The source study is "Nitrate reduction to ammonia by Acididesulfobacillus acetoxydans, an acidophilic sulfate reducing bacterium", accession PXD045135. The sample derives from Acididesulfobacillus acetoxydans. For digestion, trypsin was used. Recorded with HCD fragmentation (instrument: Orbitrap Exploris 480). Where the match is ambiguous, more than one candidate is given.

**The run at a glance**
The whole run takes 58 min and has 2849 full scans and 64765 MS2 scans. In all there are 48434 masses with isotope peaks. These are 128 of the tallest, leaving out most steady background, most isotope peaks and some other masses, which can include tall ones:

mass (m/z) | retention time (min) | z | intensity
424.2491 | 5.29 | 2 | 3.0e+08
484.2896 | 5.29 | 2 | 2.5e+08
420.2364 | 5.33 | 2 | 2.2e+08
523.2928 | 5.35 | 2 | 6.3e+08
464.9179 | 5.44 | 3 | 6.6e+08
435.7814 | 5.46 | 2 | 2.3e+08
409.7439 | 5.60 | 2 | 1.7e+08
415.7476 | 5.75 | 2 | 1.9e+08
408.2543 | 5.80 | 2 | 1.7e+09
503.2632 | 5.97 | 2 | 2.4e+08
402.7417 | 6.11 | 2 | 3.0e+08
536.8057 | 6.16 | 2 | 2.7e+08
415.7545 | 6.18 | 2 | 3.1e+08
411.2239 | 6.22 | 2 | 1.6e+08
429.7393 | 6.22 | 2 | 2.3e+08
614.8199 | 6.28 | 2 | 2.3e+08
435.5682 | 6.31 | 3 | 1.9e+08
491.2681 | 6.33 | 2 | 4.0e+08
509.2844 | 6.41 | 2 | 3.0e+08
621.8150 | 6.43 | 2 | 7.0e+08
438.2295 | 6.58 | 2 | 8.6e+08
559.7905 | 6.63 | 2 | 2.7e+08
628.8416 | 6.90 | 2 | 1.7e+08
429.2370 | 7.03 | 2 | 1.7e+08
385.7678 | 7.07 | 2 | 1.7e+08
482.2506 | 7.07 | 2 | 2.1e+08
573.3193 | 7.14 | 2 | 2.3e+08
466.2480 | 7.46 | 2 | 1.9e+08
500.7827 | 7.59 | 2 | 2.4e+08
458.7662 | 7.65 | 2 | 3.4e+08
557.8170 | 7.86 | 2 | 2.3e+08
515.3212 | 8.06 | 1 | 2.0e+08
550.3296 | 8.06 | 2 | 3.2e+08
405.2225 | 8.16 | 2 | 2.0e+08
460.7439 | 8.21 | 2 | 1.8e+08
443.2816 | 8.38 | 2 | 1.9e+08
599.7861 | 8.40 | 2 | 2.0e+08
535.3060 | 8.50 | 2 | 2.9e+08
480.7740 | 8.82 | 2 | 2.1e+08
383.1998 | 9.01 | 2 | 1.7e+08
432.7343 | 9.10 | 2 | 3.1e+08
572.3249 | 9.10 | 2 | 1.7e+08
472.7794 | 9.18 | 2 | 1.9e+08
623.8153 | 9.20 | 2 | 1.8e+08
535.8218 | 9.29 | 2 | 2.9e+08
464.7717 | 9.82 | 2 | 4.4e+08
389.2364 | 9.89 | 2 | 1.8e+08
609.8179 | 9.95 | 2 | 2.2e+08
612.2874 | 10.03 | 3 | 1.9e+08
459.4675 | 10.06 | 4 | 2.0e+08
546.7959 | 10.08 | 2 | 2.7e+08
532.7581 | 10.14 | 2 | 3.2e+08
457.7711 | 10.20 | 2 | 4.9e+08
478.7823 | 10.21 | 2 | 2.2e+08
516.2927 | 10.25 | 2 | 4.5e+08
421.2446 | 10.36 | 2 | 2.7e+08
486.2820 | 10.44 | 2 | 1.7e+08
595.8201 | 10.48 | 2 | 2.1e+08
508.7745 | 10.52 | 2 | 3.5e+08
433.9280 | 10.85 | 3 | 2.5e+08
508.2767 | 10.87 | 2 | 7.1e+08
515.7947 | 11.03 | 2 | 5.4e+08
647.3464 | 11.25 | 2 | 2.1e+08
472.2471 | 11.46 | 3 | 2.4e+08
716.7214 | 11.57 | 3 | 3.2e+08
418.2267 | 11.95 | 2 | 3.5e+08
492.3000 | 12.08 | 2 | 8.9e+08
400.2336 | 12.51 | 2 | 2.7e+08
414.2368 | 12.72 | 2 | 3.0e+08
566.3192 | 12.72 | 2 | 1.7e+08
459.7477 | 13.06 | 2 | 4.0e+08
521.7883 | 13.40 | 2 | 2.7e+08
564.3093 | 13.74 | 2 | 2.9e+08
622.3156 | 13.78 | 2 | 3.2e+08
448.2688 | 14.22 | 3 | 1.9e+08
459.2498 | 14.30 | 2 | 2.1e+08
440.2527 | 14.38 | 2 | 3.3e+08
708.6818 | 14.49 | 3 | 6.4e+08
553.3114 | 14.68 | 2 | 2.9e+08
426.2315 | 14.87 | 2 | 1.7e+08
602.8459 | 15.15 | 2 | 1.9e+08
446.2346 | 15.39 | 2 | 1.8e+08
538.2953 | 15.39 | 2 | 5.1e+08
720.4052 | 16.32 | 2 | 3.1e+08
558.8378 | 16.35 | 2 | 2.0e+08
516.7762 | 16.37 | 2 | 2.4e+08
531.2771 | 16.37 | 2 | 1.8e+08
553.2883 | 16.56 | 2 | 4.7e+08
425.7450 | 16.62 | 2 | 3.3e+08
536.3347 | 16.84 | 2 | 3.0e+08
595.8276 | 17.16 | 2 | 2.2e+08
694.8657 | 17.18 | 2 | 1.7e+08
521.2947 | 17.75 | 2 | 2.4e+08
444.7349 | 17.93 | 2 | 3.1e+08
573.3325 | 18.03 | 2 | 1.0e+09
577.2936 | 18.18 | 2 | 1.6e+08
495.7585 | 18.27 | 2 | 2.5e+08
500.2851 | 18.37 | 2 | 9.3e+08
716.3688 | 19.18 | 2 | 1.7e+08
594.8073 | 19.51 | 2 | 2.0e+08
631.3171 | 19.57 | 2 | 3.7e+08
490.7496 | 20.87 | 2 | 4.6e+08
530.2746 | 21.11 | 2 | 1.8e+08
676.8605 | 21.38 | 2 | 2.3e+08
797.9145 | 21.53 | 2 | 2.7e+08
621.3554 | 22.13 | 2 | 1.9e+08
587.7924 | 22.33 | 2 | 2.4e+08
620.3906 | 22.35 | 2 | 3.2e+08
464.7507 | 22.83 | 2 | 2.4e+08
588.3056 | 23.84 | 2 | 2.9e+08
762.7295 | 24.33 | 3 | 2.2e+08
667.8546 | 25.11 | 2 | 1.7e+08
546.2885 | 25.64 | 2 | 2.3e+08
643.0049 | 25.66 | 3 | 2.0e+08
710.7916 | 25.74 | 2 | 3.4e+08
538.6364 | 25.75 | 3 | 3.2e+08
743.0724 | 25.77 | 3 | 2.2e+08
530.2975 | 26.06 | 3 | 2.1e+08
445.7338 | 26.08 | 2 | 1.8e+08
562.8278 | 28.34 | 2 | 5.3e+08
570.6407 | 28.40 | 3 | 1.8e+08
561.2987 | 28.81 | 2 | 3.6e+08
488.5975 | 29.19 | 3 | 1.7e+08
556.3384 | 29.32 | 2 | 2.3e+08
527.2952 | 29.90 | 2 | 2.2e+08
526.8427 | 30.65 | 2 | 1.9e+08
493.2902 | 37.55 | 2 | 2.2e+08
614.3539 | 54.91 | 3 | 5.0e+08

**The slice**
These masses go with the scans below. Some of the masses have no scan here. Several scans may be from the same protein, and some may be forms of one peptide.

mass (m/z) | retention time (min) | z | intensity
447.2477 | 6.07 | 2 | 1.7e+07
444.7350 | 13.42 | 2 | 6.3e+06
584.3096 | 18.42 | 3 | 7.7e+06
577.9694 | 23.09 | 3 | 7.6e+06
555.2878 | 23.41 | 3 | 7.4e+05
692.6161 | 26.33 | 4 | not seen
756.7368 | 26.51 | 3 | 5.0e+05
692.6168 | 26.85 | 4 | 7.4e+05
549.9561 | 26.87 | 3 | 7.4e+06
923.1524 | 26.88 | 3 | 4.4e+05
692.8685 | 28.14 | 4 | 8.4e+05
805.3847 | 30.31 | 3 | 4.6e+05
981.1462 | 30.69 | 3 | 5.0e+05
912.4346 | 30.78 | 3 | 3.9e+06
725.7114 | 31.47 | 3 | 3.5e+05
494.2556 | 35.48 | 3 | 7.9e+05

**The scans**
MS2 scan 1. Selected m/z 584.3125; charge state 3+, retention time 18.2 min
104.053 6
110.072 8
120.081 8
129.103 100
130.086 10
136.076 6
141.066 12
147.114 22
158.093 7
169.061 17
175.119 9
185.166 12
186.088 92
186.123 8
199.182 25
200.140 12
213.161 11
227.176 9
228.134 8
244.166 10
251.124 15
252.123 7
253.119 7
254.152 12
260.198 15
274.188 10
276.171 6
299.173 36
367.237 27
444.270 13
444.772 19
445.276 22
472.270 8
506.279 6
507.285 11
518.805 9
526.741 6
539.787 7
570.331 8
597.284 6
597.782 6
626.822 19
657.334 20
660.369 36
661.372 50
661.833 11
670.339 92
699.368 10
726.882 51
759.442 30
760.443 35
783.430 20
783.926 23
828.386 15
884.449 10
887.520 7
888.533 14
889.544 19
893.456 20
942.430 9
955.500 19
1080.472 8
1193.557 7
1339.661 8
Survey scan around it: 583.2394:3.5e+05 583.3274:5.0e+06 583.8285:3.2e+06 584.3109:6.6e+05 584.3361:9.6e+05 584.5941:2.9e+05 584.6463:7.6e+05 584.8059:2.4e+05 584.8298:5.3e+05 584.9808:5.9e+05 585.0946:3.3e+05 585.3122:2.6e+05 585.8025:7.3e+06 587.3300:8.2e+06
Peptide matches:
1) ANLISSSGKGHEYFLK, probability 0.99
Marked peaks: y1 at 147.114 | y2 at 260.198 | y4 at 570.331 | y5 at 699.368 | y7 at 893.456 | y9++ at 539.787 | y11++ at 626.822 | y12 at 1339.661 | y12++ at 670.339 | y13++ at 726.882 | y14++ at 783.430 | b2 at 186.088 | b3 at 299.173 | y1-H2O at 129.103 | y1-NH3 at 130.086 | b2-NH3 at 169.061 | a2 at 158.093 | Imm-H at 110.072 | Imm-F at 120.081 | Imm-Y at 136.076 | y14++ 13C at 783.926

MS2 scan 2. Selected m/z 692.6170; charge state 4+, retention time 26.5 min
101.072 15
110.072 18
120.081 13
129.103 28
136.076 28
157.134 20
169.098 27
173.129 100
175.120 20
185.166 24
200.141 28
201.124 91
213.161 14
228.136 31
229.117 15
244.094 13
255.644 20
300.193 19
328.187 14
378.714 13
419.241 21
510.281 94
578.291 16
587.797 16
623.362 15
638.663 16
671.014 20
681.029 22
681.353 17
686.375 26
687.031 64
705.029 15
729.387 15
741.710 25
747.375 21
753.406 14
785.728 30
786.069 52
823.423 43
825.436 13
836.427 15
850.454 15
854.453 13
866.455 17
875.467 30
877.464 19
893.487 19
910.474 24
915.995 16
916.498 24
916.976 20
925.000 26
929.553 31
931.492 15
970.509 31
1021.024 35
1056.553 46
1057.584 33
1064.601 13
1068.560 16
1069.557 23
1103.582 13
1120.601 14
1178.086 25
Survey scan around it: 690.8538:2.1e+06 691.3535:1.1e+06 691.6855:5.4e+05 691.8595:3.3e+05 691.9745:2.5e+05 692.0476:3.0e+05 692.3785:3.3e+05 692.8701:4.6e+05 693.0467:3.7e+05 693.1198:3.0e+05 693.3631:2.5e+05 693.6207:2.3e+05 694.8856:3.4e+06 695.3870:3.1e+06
Peptide matches:
1) TVVLDQATGEFRIPNGSIGHRWEGK, probability 0.90
Marked peaks: y9 at 1069.557 | y15++ at 877.464 | y17++ at 970.509 | y18++ at 1021.024 | y19++ at 1056.553 | y21++ at 1178.086 | y21+++ at 785.728 | y22+++ at 823.423 | b2 at 201.124 | b3 at 300.193 | y1-H2O at 129.103 | a2 at 173.129 | int VLD at 328.187 | Imm-Q at 101.072 | Imm-H at 110.072 | Imm-F at 120.081 | y21+++ 13C at 786.069

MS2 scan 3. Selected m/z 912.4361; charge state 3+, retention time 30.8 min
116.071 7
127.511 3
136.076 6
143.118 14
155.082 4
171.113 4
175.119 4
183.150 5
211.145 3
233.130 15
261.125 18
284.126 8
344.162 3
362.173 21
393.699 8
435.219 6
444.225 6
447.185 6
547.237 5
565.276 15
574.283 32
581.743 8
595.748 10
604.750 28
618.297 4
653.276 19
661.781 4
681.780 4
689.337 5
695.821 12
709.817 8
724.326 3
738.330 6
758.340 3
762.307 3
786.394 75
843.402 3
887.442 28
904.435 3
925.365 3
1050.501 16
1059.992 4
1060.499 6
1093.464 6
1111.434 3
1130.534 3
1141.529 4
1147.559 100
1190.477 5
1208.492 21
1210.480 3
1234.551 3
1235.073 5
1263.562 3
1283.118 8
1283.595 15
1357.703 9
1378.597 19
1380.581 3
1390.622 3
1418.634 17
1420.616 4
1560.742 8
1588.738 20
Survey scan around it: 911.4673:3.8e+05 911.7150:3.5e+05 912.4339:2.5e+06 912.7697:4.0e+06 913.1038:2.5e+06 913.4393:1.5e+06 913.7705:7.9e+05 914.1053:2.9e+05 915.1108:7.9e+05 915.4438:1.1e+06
Peptide matches:
1) GLPGEYPRDYDDPLPYTPAWQER, probability 0.99
Marked peaks: y1 at 175.119 | y4 at 618.297 | y5 at 689.337 | y6 at 786.394 | y6++ at 393.699 | y7 at 887.442 | y7++ at 444.225 | y8 at 1050.501 | y9 at 1147.559 | y9++ at 574.283 | y11 at 1357.703 | y17++ at 1059.992 | y18++ at 1141.529 | y20++ at 1234.551 | b2 at 171.113 | b11 at 1263.562 | b12 at 1378.597 | b13++ at 738.330 | b14 at 1588.738 | b15++ at 843.402 | y7-H2O++ at 435.219 | y9-H2O++ at 565.276 | b10-H2O at 1130.534 | a2 at 143.118 | a14 at 1560.742 | int PG at 155.082 | int LP-CO at 183.150 | int LP at 211.145 | int YP-CO at 233.130 | int YP at 261.125 | int PGE at 284.126 | int PYT-H2O at 344.162 | int PYT at 362.173 | int PRDYDD at 762.307 | Imm-Y at 136.076 | y17++ 13C at 1060.499

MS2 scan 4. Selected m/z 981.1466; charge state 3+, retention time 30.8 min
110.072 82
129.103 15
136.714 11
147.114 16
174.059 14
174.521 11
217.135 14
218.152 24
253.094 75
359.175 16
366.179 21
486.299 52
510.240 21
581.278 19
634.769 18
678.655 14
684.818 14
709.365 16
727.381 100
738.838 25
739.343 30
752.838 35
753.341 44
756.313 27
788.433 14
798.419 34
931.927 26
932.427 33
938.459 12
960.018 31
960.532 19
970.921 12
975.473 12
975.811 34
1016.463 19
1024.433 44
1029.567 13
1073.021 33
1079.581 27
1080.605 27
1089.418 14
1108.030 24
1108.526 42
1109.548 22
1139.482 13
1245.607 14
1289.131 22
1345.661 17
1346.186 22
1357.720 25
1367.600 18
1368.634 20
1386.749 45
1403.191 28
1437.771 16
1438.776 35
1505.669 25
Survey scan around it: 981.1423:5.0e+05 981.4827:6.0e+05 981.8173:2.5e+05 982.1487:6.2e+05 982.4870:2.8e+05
Peptide matches:
1) HDLSSTDMHPFVHPFNPAIAPPWEAK, probability 0.90
Marked peaks: y1 at 147.114 | y2 at 218.152 | y6 at 727.381 | y7 at 798.419 | y10 at 1079.581 | y13 at 1437.771 | b2 at 253.094 | b3 at 366.179 | b7 at 756.313 | b9 at 1024.433 | b11++ at 634.769 | b12 at 1367.600 | b13++ at 752.838 | b16++ at 931.927 | b20++ at 1108.030 | y1-H2O at 129.103 | y6-H2O at 709.365 | b23-H2O++ at 1289.131 | prec-NH3+++ at 975.473 | int PFN at 359.175 | int PPWE at 510.240 | int PPWEA at 581.278 | Imm-H at 110.072 | b13++ 13C at 753.341 | b16++ 13C at 932.427 | prec-NH3+++ 13C at 975.811 | b20++ 13C at 1108.526

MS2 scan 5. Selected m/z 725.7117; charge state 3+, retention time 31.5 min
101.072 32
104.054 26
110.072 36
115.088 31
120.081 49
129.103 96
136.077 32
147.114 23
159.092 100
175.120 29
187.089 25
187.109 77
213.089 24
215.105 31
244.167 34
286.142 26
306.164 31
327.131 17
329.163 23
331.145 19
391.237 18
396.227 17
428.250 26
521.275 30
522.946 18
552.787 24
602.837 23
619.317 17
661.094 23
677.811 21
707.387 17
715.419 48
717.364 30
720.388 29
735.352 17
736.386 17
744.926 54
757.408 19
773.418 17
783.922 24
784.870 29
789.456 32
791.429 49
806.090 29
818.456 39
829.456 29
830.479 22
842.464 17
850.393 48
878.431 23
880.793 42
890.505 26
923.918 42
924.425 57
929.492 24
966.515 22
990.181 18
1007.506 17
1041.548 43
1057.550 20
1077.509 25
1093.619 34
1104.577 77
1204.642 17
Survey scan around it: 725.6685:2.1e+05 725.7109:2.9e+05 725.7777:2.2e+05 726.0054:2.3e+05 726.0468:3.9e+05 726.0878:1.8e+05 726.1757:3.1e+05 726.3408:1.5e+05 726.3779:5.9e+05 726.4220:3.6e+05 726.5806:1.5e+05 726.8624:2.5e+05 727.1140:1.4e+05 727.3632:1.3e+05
Peptide matches:
1) TKTLEFAVEDPDNPLNFPK, probability 0.99
Marked peaks: y1 at 147.114 | y2 at 244.167 | y3 at 391.237 | y6 at 715.419 | y7 at 829.456 | y9 at 1041.548 | y9++ at 521.275 | b7 at 791.429 | b7++ at 396.227 | b8 at 890.505 | y1-H2O at 129.103 | b7-H2O at 773.418 | Imm-F at 120.081

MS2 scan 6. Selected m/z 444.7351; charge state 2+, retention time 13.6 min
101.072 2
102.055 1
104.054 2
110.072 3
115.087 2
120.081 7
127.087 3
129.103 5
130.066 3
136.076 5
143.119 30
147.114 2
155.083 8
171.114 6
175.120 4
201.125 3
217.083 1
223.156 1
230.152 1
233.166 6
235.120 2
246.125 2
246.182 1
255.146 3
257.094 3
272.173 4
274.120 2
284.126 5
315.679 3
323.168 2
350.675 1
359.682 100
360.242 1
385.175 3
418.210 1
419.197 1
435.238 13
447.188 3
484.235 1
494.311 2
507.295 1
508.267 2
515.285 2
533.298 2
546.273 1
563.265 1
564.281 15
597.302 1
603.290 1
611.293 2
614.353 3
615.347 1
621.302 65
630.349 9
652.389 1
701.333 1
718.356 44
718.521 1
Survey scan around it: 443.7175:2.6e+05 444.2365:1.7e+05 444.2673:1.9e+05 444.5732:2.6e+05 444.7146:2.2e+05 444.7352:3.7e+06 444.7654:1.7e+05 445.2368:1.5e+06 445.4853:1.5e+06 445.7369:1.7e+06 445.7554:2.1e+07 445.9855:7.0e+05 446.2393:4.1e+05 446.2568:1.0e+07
Peptide matches:
1) GLPGEYPR, probability 0.99
Marked peaks: y1 at 175.120 | y2 at 272.173 | y3 at 435.238 | y4 at 564.281 | y5 at 621.302 | y6 at 718.356 | y6++ at 359.682 | b2 at 171.114 | y2-NH3 at 255.146 | y3-NH3 at 418.210 | y4-H2O at 546.273 | y5-H2O at 603.290 | y6-NH3 at 701.333 | y6-H2O++ at 350.675 | a2 at 143.119 | int PG-CO at 127.087 | int PG at 155.083 | int PGE at 284.126 | int PGEY at 447.188 | Imm-E at 102.055 | Imm-Y at 136.076

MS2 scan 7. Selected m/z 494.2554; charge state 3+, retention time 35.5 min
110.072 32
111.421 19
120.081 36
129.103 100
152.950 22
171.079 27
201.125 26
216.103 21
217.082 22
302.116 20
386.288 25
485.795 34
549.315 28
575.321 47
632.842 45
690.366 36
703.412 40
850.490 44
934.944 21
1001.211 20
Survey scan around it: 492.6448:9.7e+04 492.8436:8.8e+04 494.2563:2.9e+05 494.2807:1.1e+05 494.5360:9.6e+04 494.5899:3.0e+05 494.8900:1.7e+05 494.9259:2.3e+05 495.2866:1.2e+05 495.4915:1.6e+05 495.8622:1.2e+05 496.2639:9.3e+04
Peptide matches:
1) TDWDIFKSLAER, probability 0.90
Marked peaks: y5 at 575.321 | y6 at 703.412 | y7 at 850.490 | y10++ at 632.842 | y11++ at 690.366 | b2 at 217.082 | Imm-F at 120.081

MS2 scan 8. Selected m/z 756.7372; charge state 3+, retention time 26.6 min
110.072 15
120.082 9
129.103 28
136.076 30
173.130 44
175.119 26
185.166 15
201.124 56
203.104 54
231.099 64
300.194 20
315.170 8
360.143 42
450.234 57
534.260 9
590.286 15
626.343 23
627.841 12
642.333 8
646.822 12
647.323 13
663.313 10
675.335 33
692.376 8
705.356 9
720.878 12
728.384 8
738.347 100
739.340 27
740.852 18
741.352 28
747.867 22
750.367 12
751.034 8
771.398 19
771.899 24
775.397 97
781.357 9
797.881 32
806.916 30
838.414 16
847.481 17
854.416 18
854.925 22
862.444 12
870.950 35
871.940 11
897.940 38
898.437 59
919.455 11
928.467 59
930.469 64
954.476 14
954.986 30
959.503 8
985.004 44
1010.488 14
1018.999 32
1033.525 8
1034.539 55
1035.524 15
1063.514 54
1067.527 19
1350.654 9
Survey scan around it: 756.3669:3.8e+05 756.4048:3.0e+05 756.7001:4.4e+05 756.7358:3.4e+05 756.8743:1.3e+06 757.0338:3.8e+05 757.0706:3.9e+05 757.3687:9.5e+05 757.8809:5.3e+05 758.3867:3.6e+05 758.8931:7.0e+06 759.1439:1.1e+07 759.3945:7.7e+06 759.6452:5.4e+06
Relative to scan 2, the neutral mass is about 499.25 Da lighter. Shared peaks include scan 2's b2 and b3. Moved by the same mass, divided by the ion's charge: scan 2's y15++ to 627.841 (y11++ here), y17++ to 720.878 (y13++ here), y18++ to 771.398 (y14++ here), y19++ to 806.916 (y15++ here), y21++ to 928.467 (y17++ here).
Peptide matches:
1) TVVLDQATGEFRIPN(deam)GSIGHR, probability 0.95
Marked peaks: y1 at 175.119 | y6 at 626.343 | y8 at 838.414 | y11++ at 627.841 | y12++ at 692.376 | y13++ at 720.878 | y14++ at 771.398 | y15++ at 806.916 | y16++ at 870.950 | y17++ at 928.467 | y18++ at 985.004 | y19++ at 1034.539 | b2 at 201.124 | b3 at 300.194 | y16-NH3++ at 862.444 | y17-H2O++ at 919.455 | a2 at 173.130 | int GSIG at 315.170 | Imm-H at 110.072 | Imm-F at 120.082 | y14++ 13C at 771.899

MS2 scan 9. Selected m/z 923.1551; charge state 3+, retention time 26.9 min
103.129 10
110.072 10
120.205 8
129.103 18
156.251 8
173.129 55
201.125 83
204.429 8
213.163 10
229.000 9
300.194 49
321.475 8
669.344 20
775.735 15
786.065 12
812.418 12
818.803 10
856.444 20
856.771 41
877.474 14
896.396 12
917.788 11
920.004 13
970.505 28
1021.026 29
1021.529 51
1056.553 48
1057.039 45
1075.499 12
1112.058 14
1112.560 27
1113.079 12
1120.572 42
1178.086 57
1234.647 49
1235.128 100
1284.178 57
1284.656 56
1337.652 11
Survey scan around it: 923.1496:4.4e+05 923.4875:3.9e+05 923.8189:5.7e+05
The same neutral mass as scan 2, in a different charge state and at about the same time. The peaks in common include that scan's b2, b3, y15++, y17++, y18++, y19++ and y21++.
Peptide matches:
1) TVVLDQATGEFRIPNGSIGHRWEGK, probability 0.90
Marked peaks: y6 at 812.418 | y12 at 1337.652 | y12++ at 669.344 | y15++ at 877.474 | y17++ at 970.505 | y18++ at 1021.026 | y19++ at 1056.553 | y20++ at 1120.572 | y21++ at 1178.086 | y22++ at 1234.647 | y23++ at 1284.178 | y23+++ at 856.444 | b2 at 201.125 | b3 at 300.194 | y1-H2O at 129.103 | y20-NH3++ at 1112.058 | a2 at 173.129 | int VL at 213.163 | Imm-H at 110.072 | y23+++ 13C at 856.771 | y18++ 13C at 1021.529 | y20-NH3++ 13C at 1112.560

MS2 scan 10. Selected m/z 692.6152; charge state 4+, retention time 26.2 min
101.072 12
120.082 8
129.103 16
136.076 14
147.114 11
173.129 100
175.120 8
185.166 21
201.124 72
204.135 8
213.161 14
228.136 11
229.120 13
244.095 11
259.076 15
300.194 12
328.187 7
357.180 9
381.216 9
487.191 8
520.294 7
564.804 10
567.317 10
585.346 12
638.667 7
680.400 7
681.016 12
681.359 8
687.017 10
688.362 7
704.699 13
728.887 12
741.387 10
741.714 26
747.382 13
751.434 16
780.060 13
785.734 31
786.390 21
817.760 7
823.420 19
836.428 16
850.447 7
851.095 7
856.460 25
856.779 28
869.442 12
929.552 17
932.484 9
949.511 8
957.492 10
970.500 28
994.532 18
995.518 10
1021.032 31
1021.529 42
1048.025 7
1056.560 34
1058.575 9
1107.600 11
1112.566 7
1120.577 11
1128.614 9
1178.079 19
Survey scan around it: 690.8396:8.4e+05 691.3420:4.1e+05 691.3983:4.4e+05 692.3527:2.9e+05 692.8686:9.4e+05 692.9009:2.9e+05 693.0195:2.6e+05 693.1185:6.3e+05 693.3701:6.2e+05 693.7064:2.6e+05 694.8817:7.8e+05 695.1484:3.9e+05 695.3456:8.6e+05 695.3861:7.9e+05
The same precursor as scan 2 and at about the same time. Recurring here: that scan's b2, b3, y17++, y18++, y19++, y21++, y21+++ and y22+++.
Peptide matches:
1) TVVLDQATGEFRIPNGSIGHRWEGK, probability 0.90
Marked peaks: y1 at 147.114 | y2 at 204.135 | y7 at 869.442 | y8+++ at 328.187 | y17++ at 970.500 | y18++ at 1021.032 | y18+++ at 681.016 | y19++ at 1056.560 | y19+++ at 704.699 | y20++ at 1120.577 | y20+++ at 747.382 | y21++ at 1178.079 | y21+++ at 785.734 | y22+++ at 823.420 | y23+++ at 856.460 | b2 at 201.124 | b3 at 300.194 | y1-H2O at 129.103 | y19-NH3++ at 1048.025 | a2 at 173.129 | prec-NH3++++ at 688.362 | int VL-CO at 185.166 | int VL at 213.161 | int LD at 229.120 | int DQ at 244.095 | int LDQ at 357.180 | Imm-Q at 101.072 | Imm-F at 120.082 | y18++ 13C at 1021.529

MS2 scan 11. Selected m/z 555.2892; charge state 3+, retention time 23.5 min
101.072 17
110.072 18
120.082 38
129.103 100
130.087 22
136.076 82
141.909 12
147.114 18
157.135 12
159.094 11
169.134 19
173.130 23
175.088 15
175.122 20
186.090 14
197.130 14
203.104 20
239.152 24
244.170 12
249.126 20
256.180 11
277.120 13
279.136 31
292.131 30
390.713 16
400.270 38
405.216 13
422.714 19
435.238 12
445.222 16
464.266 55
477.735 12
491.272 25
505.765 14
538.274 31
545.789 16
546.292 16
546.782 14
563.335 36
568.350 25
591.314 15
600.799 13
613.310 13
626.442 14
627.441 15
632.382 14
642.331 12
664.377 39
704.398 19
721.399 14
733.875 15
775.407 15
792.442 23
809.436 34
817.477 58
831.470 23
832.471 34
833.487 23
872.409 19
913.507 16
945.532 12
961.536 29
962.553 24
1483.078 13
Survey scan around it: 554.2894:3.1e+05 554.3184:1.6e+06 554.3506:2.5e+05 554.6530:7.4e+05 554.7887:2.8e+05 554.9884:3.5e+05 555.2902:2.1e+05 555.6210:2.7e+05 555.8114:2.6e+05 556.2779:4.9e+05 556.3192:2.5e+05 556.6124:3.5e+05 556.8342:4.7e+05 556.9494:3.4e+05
Peptide matches:
1) VRPM(ox)EGWQTVAFAR, probability 0.90
Marked peaks: y1 at 175.122 | y4 at 464.266 | y5 at 563.335 | y6 at 664.377 | y7 at 792.442 | b2 at 256.180 | b7 at 872.409 | b10++ at 600.799 | y7-NH3 at 775.407 | b2-NH3 at 239.152 | Imm-Q at 101.072 | Imm-F at 120.082 | Imm-W at 159.094

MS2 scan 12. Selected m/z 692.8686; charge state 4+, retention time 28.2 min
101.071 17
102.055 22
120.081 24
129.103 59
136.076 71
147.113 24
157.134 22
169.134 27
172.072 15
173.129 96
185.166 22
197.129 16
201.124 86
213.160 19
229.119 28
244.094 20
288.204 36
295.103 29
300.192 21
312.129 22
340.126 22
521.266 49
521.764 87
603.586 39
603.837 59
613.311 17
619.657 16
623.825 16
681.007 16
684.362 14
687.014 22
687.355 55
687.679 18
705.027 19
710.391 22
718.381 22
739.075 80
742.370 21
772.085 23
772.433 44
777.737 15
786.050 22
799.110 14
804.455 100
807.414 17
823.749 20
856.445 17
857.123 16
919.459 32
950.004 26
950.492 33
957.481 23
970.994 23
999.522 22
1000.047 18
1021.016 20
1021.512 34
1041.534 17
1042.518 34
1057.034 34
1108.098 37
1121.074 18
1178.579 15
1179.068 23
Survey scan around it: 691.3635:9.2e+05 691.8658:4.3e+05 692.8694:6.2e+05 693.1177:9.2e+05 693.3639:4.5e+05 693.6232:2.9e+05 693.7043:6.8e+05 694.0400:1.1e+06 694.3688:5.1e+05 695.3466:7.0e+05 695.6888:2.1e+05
Peptide matches:
1) TVVLDQATGEFRIPN(deam)GSIGHRWEGK, probability 0.35
2) none of these, probability 0.65
Marked peaks: y1 at 147.113 | y17++ at 970.994 | y18++ at 1021.512 | y19++ at 1057.034 | y19+++ at 705.027 | y20++ at 1121.074 | y21++ at 1178.579 | y21+++ at 786.050 | y22+++ at 823.749 | b2 at 201.124 | b3 at 300.192 | b18++ at 950.492 | y1-H2O at 129.103 | a2 at 173.129 | Imm-Q at 101.071 | Imm-E at 102.055 | Imm-F at 120.081

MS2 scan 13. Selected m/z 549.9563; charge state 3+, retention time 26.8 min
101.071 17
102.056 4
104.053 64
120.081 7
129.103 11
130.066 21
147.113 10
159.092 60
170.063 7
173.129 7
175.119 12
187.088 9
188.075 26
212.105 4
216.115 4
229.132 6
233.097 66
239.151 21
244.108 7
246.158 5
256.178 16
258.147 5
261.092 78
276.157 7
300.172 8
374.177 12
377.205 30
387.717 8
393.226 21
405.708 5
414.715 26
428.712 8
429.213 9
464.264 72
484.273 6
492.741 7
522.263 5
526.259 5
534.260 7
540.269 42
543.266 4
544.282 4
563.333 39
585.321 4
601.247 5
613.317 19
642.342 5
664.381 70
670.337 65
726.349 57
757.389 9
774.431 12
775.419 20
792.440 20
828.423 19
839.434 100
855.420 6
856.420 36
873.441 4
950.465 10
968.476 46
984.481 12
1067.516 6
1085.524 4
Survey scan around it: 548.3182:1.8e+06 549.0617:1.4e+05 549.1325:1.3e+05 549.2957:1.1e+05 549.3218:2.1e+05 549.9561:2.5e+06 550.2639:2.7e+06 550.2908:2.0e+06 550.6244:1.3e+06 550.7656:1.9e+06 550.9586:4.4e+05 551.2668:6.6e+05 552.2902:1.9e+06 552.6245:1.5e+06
Compared with scan 11, the neutral mass is about 16.00 Da lighter. Recurring here: scan 11's b2, y1, y4, y5, y6 and y7. Moved by the same mass: that scan's b7 to 856.420.
Peptide matches:
1) VRPMEGWQTVAFAR, probability 0.99
Marked peaks: y1 at 175.119 | y2 at 246.158 | y3 at 393.226 | y4 at 464.264 | y5 at 563.333 | y6 at 664.381 | y7 at 792.440 | b2 at 256.178 | b4 at 484.273 | b5 at 613.317 | b6 at 670.337 | b7 at 856.420 | b7++ at 428.712 | b8 at 984.481 | b8++ at 492.741 | b9 at 1085.524 | b9++ at 543.266 | y2-NH3 at 229.132 | y7-H2O at 774.431 | y7-NH3 at 775.419 | y7-H2O++ at 387.717 | b2-NH3 at 239.151 | b9-H2O at 1067.516 | b9-H2O++ at 534.260 | a5 at 585.321 | a6 at 642.342 | a7 at 828.423 | prec-NH3+++ at 544.282 | int GW-CO at 216.115 | int GW at 244.108 | int PMEGW at 601.247 | Imm-Q at 101.071 | Imm-E at 102.056 | Imm-M at 104.053 | Imm-F at 120.081 | Imm-W at 159.092 | b7++ 13C at 429.213
Likely co-fragmented peptide: MELWYTEK/2 at m/z 550.26, with y1 at 147.113 | b2 at 261.092 | y2 at 276.157 | b3 at 374.177 | y3 at 377.205 | y4 at 540.269 | y5 at 726.349 | y6 at 839.434 | y7 at 968.476

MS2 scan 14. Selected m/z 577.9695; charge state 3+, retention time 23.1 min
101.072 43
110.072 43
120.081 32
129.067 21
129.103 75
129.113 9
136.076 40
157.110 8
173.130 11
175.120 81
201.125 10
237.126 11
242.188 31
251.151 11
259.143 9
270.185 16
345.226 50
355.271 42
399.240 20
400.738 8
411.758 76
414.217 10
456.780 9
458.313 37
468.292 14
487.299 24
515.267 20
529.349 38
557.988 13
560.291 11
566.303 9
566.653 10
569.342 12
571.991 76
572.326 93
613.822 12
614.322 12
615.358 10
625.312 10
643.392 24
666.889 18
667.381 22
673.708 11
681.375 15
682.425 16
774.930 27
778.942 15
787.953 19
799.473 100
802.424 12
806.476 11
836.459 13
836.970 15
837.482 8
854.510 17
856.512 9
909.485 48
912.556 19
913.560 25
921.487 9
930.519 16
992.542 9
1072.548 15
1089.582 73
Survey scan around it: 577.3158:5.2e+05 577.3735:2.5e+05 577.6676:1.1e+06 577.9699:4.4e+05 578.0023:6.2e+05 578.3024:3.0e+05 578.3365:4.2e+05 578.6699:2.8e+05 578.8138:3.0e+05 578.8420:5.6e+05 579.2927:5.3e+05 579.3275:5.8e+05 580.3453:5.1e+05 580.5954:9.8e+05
Peptide matches:
1) GATYLHPADYNALAVR, probability 0.99
Marked peaks: y1 at 175.120 | y3 at 345.226 | y4 at 458.313 | y5 at 529.349 | y6 at 643.392 | y8 at 921.487 | y10 at 1089.582 | y11++ at 613.822 | y14++ at 802.424 | b2 at 129.067 | y1-H2O at 157.110 | y10-NH3 at 1072.548 | b6-H2O at 625.312 | a2 at 101.072 | int YLH at 414.217 | int TYLH at 515.267 | Imm-H at 110.072 | Imm-R at 129.113 | Imm-Y at 136.076 | y11++ 13C at 614.322

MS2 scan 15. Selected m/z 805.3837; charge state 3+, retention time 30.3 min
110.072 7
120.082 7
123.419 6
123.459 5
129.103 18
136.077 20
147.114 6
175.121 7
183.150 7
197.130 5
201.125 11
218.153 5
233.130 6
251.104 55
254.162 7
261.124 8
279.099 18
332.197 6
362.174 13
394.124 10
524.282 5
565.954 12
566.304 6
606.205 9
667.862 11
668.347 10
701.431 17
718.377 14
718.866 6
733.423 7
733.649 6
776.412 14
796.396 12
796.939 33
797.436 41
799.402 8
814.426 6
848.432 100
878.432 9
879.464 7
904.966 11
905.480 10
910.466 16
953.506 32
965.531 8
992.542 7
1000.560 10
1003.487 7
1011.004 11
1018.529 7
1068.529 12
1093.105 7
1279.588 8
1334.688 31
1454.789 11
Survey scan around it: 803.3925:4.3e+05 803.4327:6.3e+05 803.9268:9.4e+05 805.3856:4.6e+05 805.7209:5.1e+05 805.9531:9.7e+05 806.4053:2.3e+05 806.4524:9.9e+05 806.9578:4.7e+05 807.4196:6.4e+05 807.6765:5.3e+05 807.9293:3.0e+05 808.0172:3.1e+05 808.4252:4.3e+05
Peptide matches:
1) DYDDPLPYTPAWQERYTGVK, probability 0.90
Marked peaks: y1 at 147.114 | y11 at 1334.688 | y12++ at 718.377 | y14++ at 848.432 | y15++ at 904.966 | y16++ at 953.506 | y17++ at 1011.004 | y18++ at 1068.529 | b2 at 279.099 | b3 at 394.124 | b5 at 606.205 | y1-H2O at 129.103 | a2 at 251.104 | int PY-CO at 233.130 | int PY at 261.124 | int PYT at 362.174 | Imm-Y at 136.077

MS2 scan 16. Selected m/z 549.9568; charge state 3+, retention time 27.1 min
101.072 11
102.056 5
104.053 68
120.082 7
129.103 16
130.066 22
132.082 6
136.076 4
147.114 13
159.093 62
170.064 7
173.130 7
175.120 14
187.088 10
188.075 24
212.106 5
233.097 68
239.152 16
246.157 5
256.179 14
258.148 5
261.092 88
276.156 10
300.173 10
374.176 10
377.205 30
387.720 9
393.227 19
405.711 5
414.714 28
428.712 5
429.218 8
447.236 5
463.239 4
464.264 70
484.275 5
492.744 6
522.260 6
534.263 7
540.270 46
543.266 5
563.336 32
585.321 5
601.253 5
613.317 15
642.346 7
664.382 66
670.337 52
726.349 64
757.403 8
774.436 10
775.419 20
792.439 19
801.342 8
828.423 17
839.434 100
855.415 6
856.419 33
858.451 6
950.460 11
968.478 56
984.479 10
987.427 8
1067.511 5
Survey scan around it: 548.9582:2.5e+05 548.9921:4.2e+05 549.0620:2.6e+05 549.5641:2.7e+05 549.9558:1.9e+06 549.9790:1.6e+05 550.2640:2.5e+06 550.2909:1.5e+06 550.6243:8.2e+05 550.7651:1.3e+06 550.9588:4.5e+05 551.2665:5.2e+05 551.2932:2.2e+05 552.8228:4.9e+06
The same precursor as scan 13 and at about the same time. Recurring here: that scan's b9++, y1, y2, y3, y4, y5, y6 and y7.
Peptide matches:
1) VRPMEGWQTVAFAR, probability 0.99
Marked peaks: y1 at 175.120 | y2 at 246.157 | y3 at 393.227 | y4 at 464.264 | y5 at 563.336 | y6 at 664.382 | y7 at 792.439 | b2 at 256.179 | b4 at 484.275 | b5 at 613.317 | b6 at 670.337 | b7 at 856.419 | b7++ at 428.712 | b8 at 984.479 | b8++ at 492.744 | b9++ at 543.266 | y4-NH3 at 447.236 | y7-H2O at 774.436 | y7-NH3 at 775.419 | y7-H2O++ at 387.720 | b2-NH3 at 239.152 | b9-H2O at 1067.511 | b9-H2O++ at 534.263 | a5 at 585.321 | a6 at 642.346 | a7 at 828.423 | Imm-Q at 101.072 | Imm-E at 102.056 | Imm-M at 104.053 | Imm-F at 120.082 | Imm-W at 159.093
Likely co-fragmented peptide: MELWYTEK/2 at m/z 550.26, with y1 at 147.114 | b2 at 261.092 | y2 at 276.156 | b3 at 374.176 | y3 at 377.205 | y4 at 540.270 | y5 at 726.349 | y6 at 839.434 | y7 at 968.478

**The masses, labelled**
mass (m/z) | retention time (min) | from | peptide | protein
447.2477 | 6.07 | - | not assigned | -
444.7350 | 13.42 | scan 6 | GLPGEYPR | nitrate reductase (quinone) (A0A8S0WF62)
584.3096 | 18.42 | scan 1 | ANLISSSGKGHEYFLK | nitrate reductase (quinone) (A0A8S0WF62)
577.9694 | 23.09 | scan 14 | GATYLHPADYNALAVR | nitrate reductase (quinone) (A0A8S0WF62)
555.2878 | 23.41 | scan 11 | VRPM(ox)EGWQTVAFAR | nitrate reductase (quinone) (A0A8S0WF62)
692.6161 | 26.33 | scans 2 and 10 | TVVLDQATGEFRIPNGSIGHRWEGK | nitrate reductase (quinone) (A0A8S0WF62)
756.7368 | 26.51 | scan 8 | TVVLDQATGEFRIPN(deam)GSIGHR | nitrate reductase (quinone) (A0A8S0WF62)
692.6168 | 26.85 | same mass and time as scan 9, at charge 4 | TVVLDQATGEFRIPNGSIGHRWEGK | nitrate reductase (quinone) (A0A8S0WF62)
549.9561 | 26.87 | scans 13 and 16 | VRPMEGWQTVAFAR | nitrate reductase (quinone) (A0A8S0WF62)
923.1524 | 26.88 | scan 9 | TVVLDQATGEFRIPNGSIGHRWEGK | nitrate reductase (quinone) (A0A8S0WF62)
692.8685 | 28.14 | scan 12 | TVVLDQATGEFRIPN(deam)GSIGHRWEGK (only a guess) | nitrate reductase (quinone) (A0A8S0WF62), if the peptide is right
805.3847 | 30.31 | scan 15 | DYDDPLPYTPAWQERYTGVK | nitrate reductase (quinone) (A0A8S0WF62)
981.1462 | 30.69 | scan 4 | HDLSSTDMHPFVHPFNPAIAPPWEAK | nitrate reductase (quinone) (A0A8S0WF62)
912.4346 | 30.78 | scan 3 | GLPGEYPRDYDDPLPYTPAWQER | nitrate reductase (quinone) (A0A8S0WF62)
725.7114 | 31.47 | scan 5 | TKTLEFAVEDPDNPLNFPK | nitrate reductase (quinone) (A0A8S0WF62)
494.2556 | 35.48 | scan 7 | TDWDIFKSLAER | nitrate reductase (quinone) (A0A8S0WF62)

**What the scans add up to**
- Scans 1, 2, 3, 4, 5, 6, 7, 8, 9, 10, 11, 13, 14, 15 and 16: 11 peptides of nitrate reductase (quinone) (DEACI_1355, A0A8S0WF62). These scans cover residues 375-399, 477-504, 573-586, 625-640, 682-700, 707-722 and 785-822 of its 1228 residues. Scan 12 may belong here too.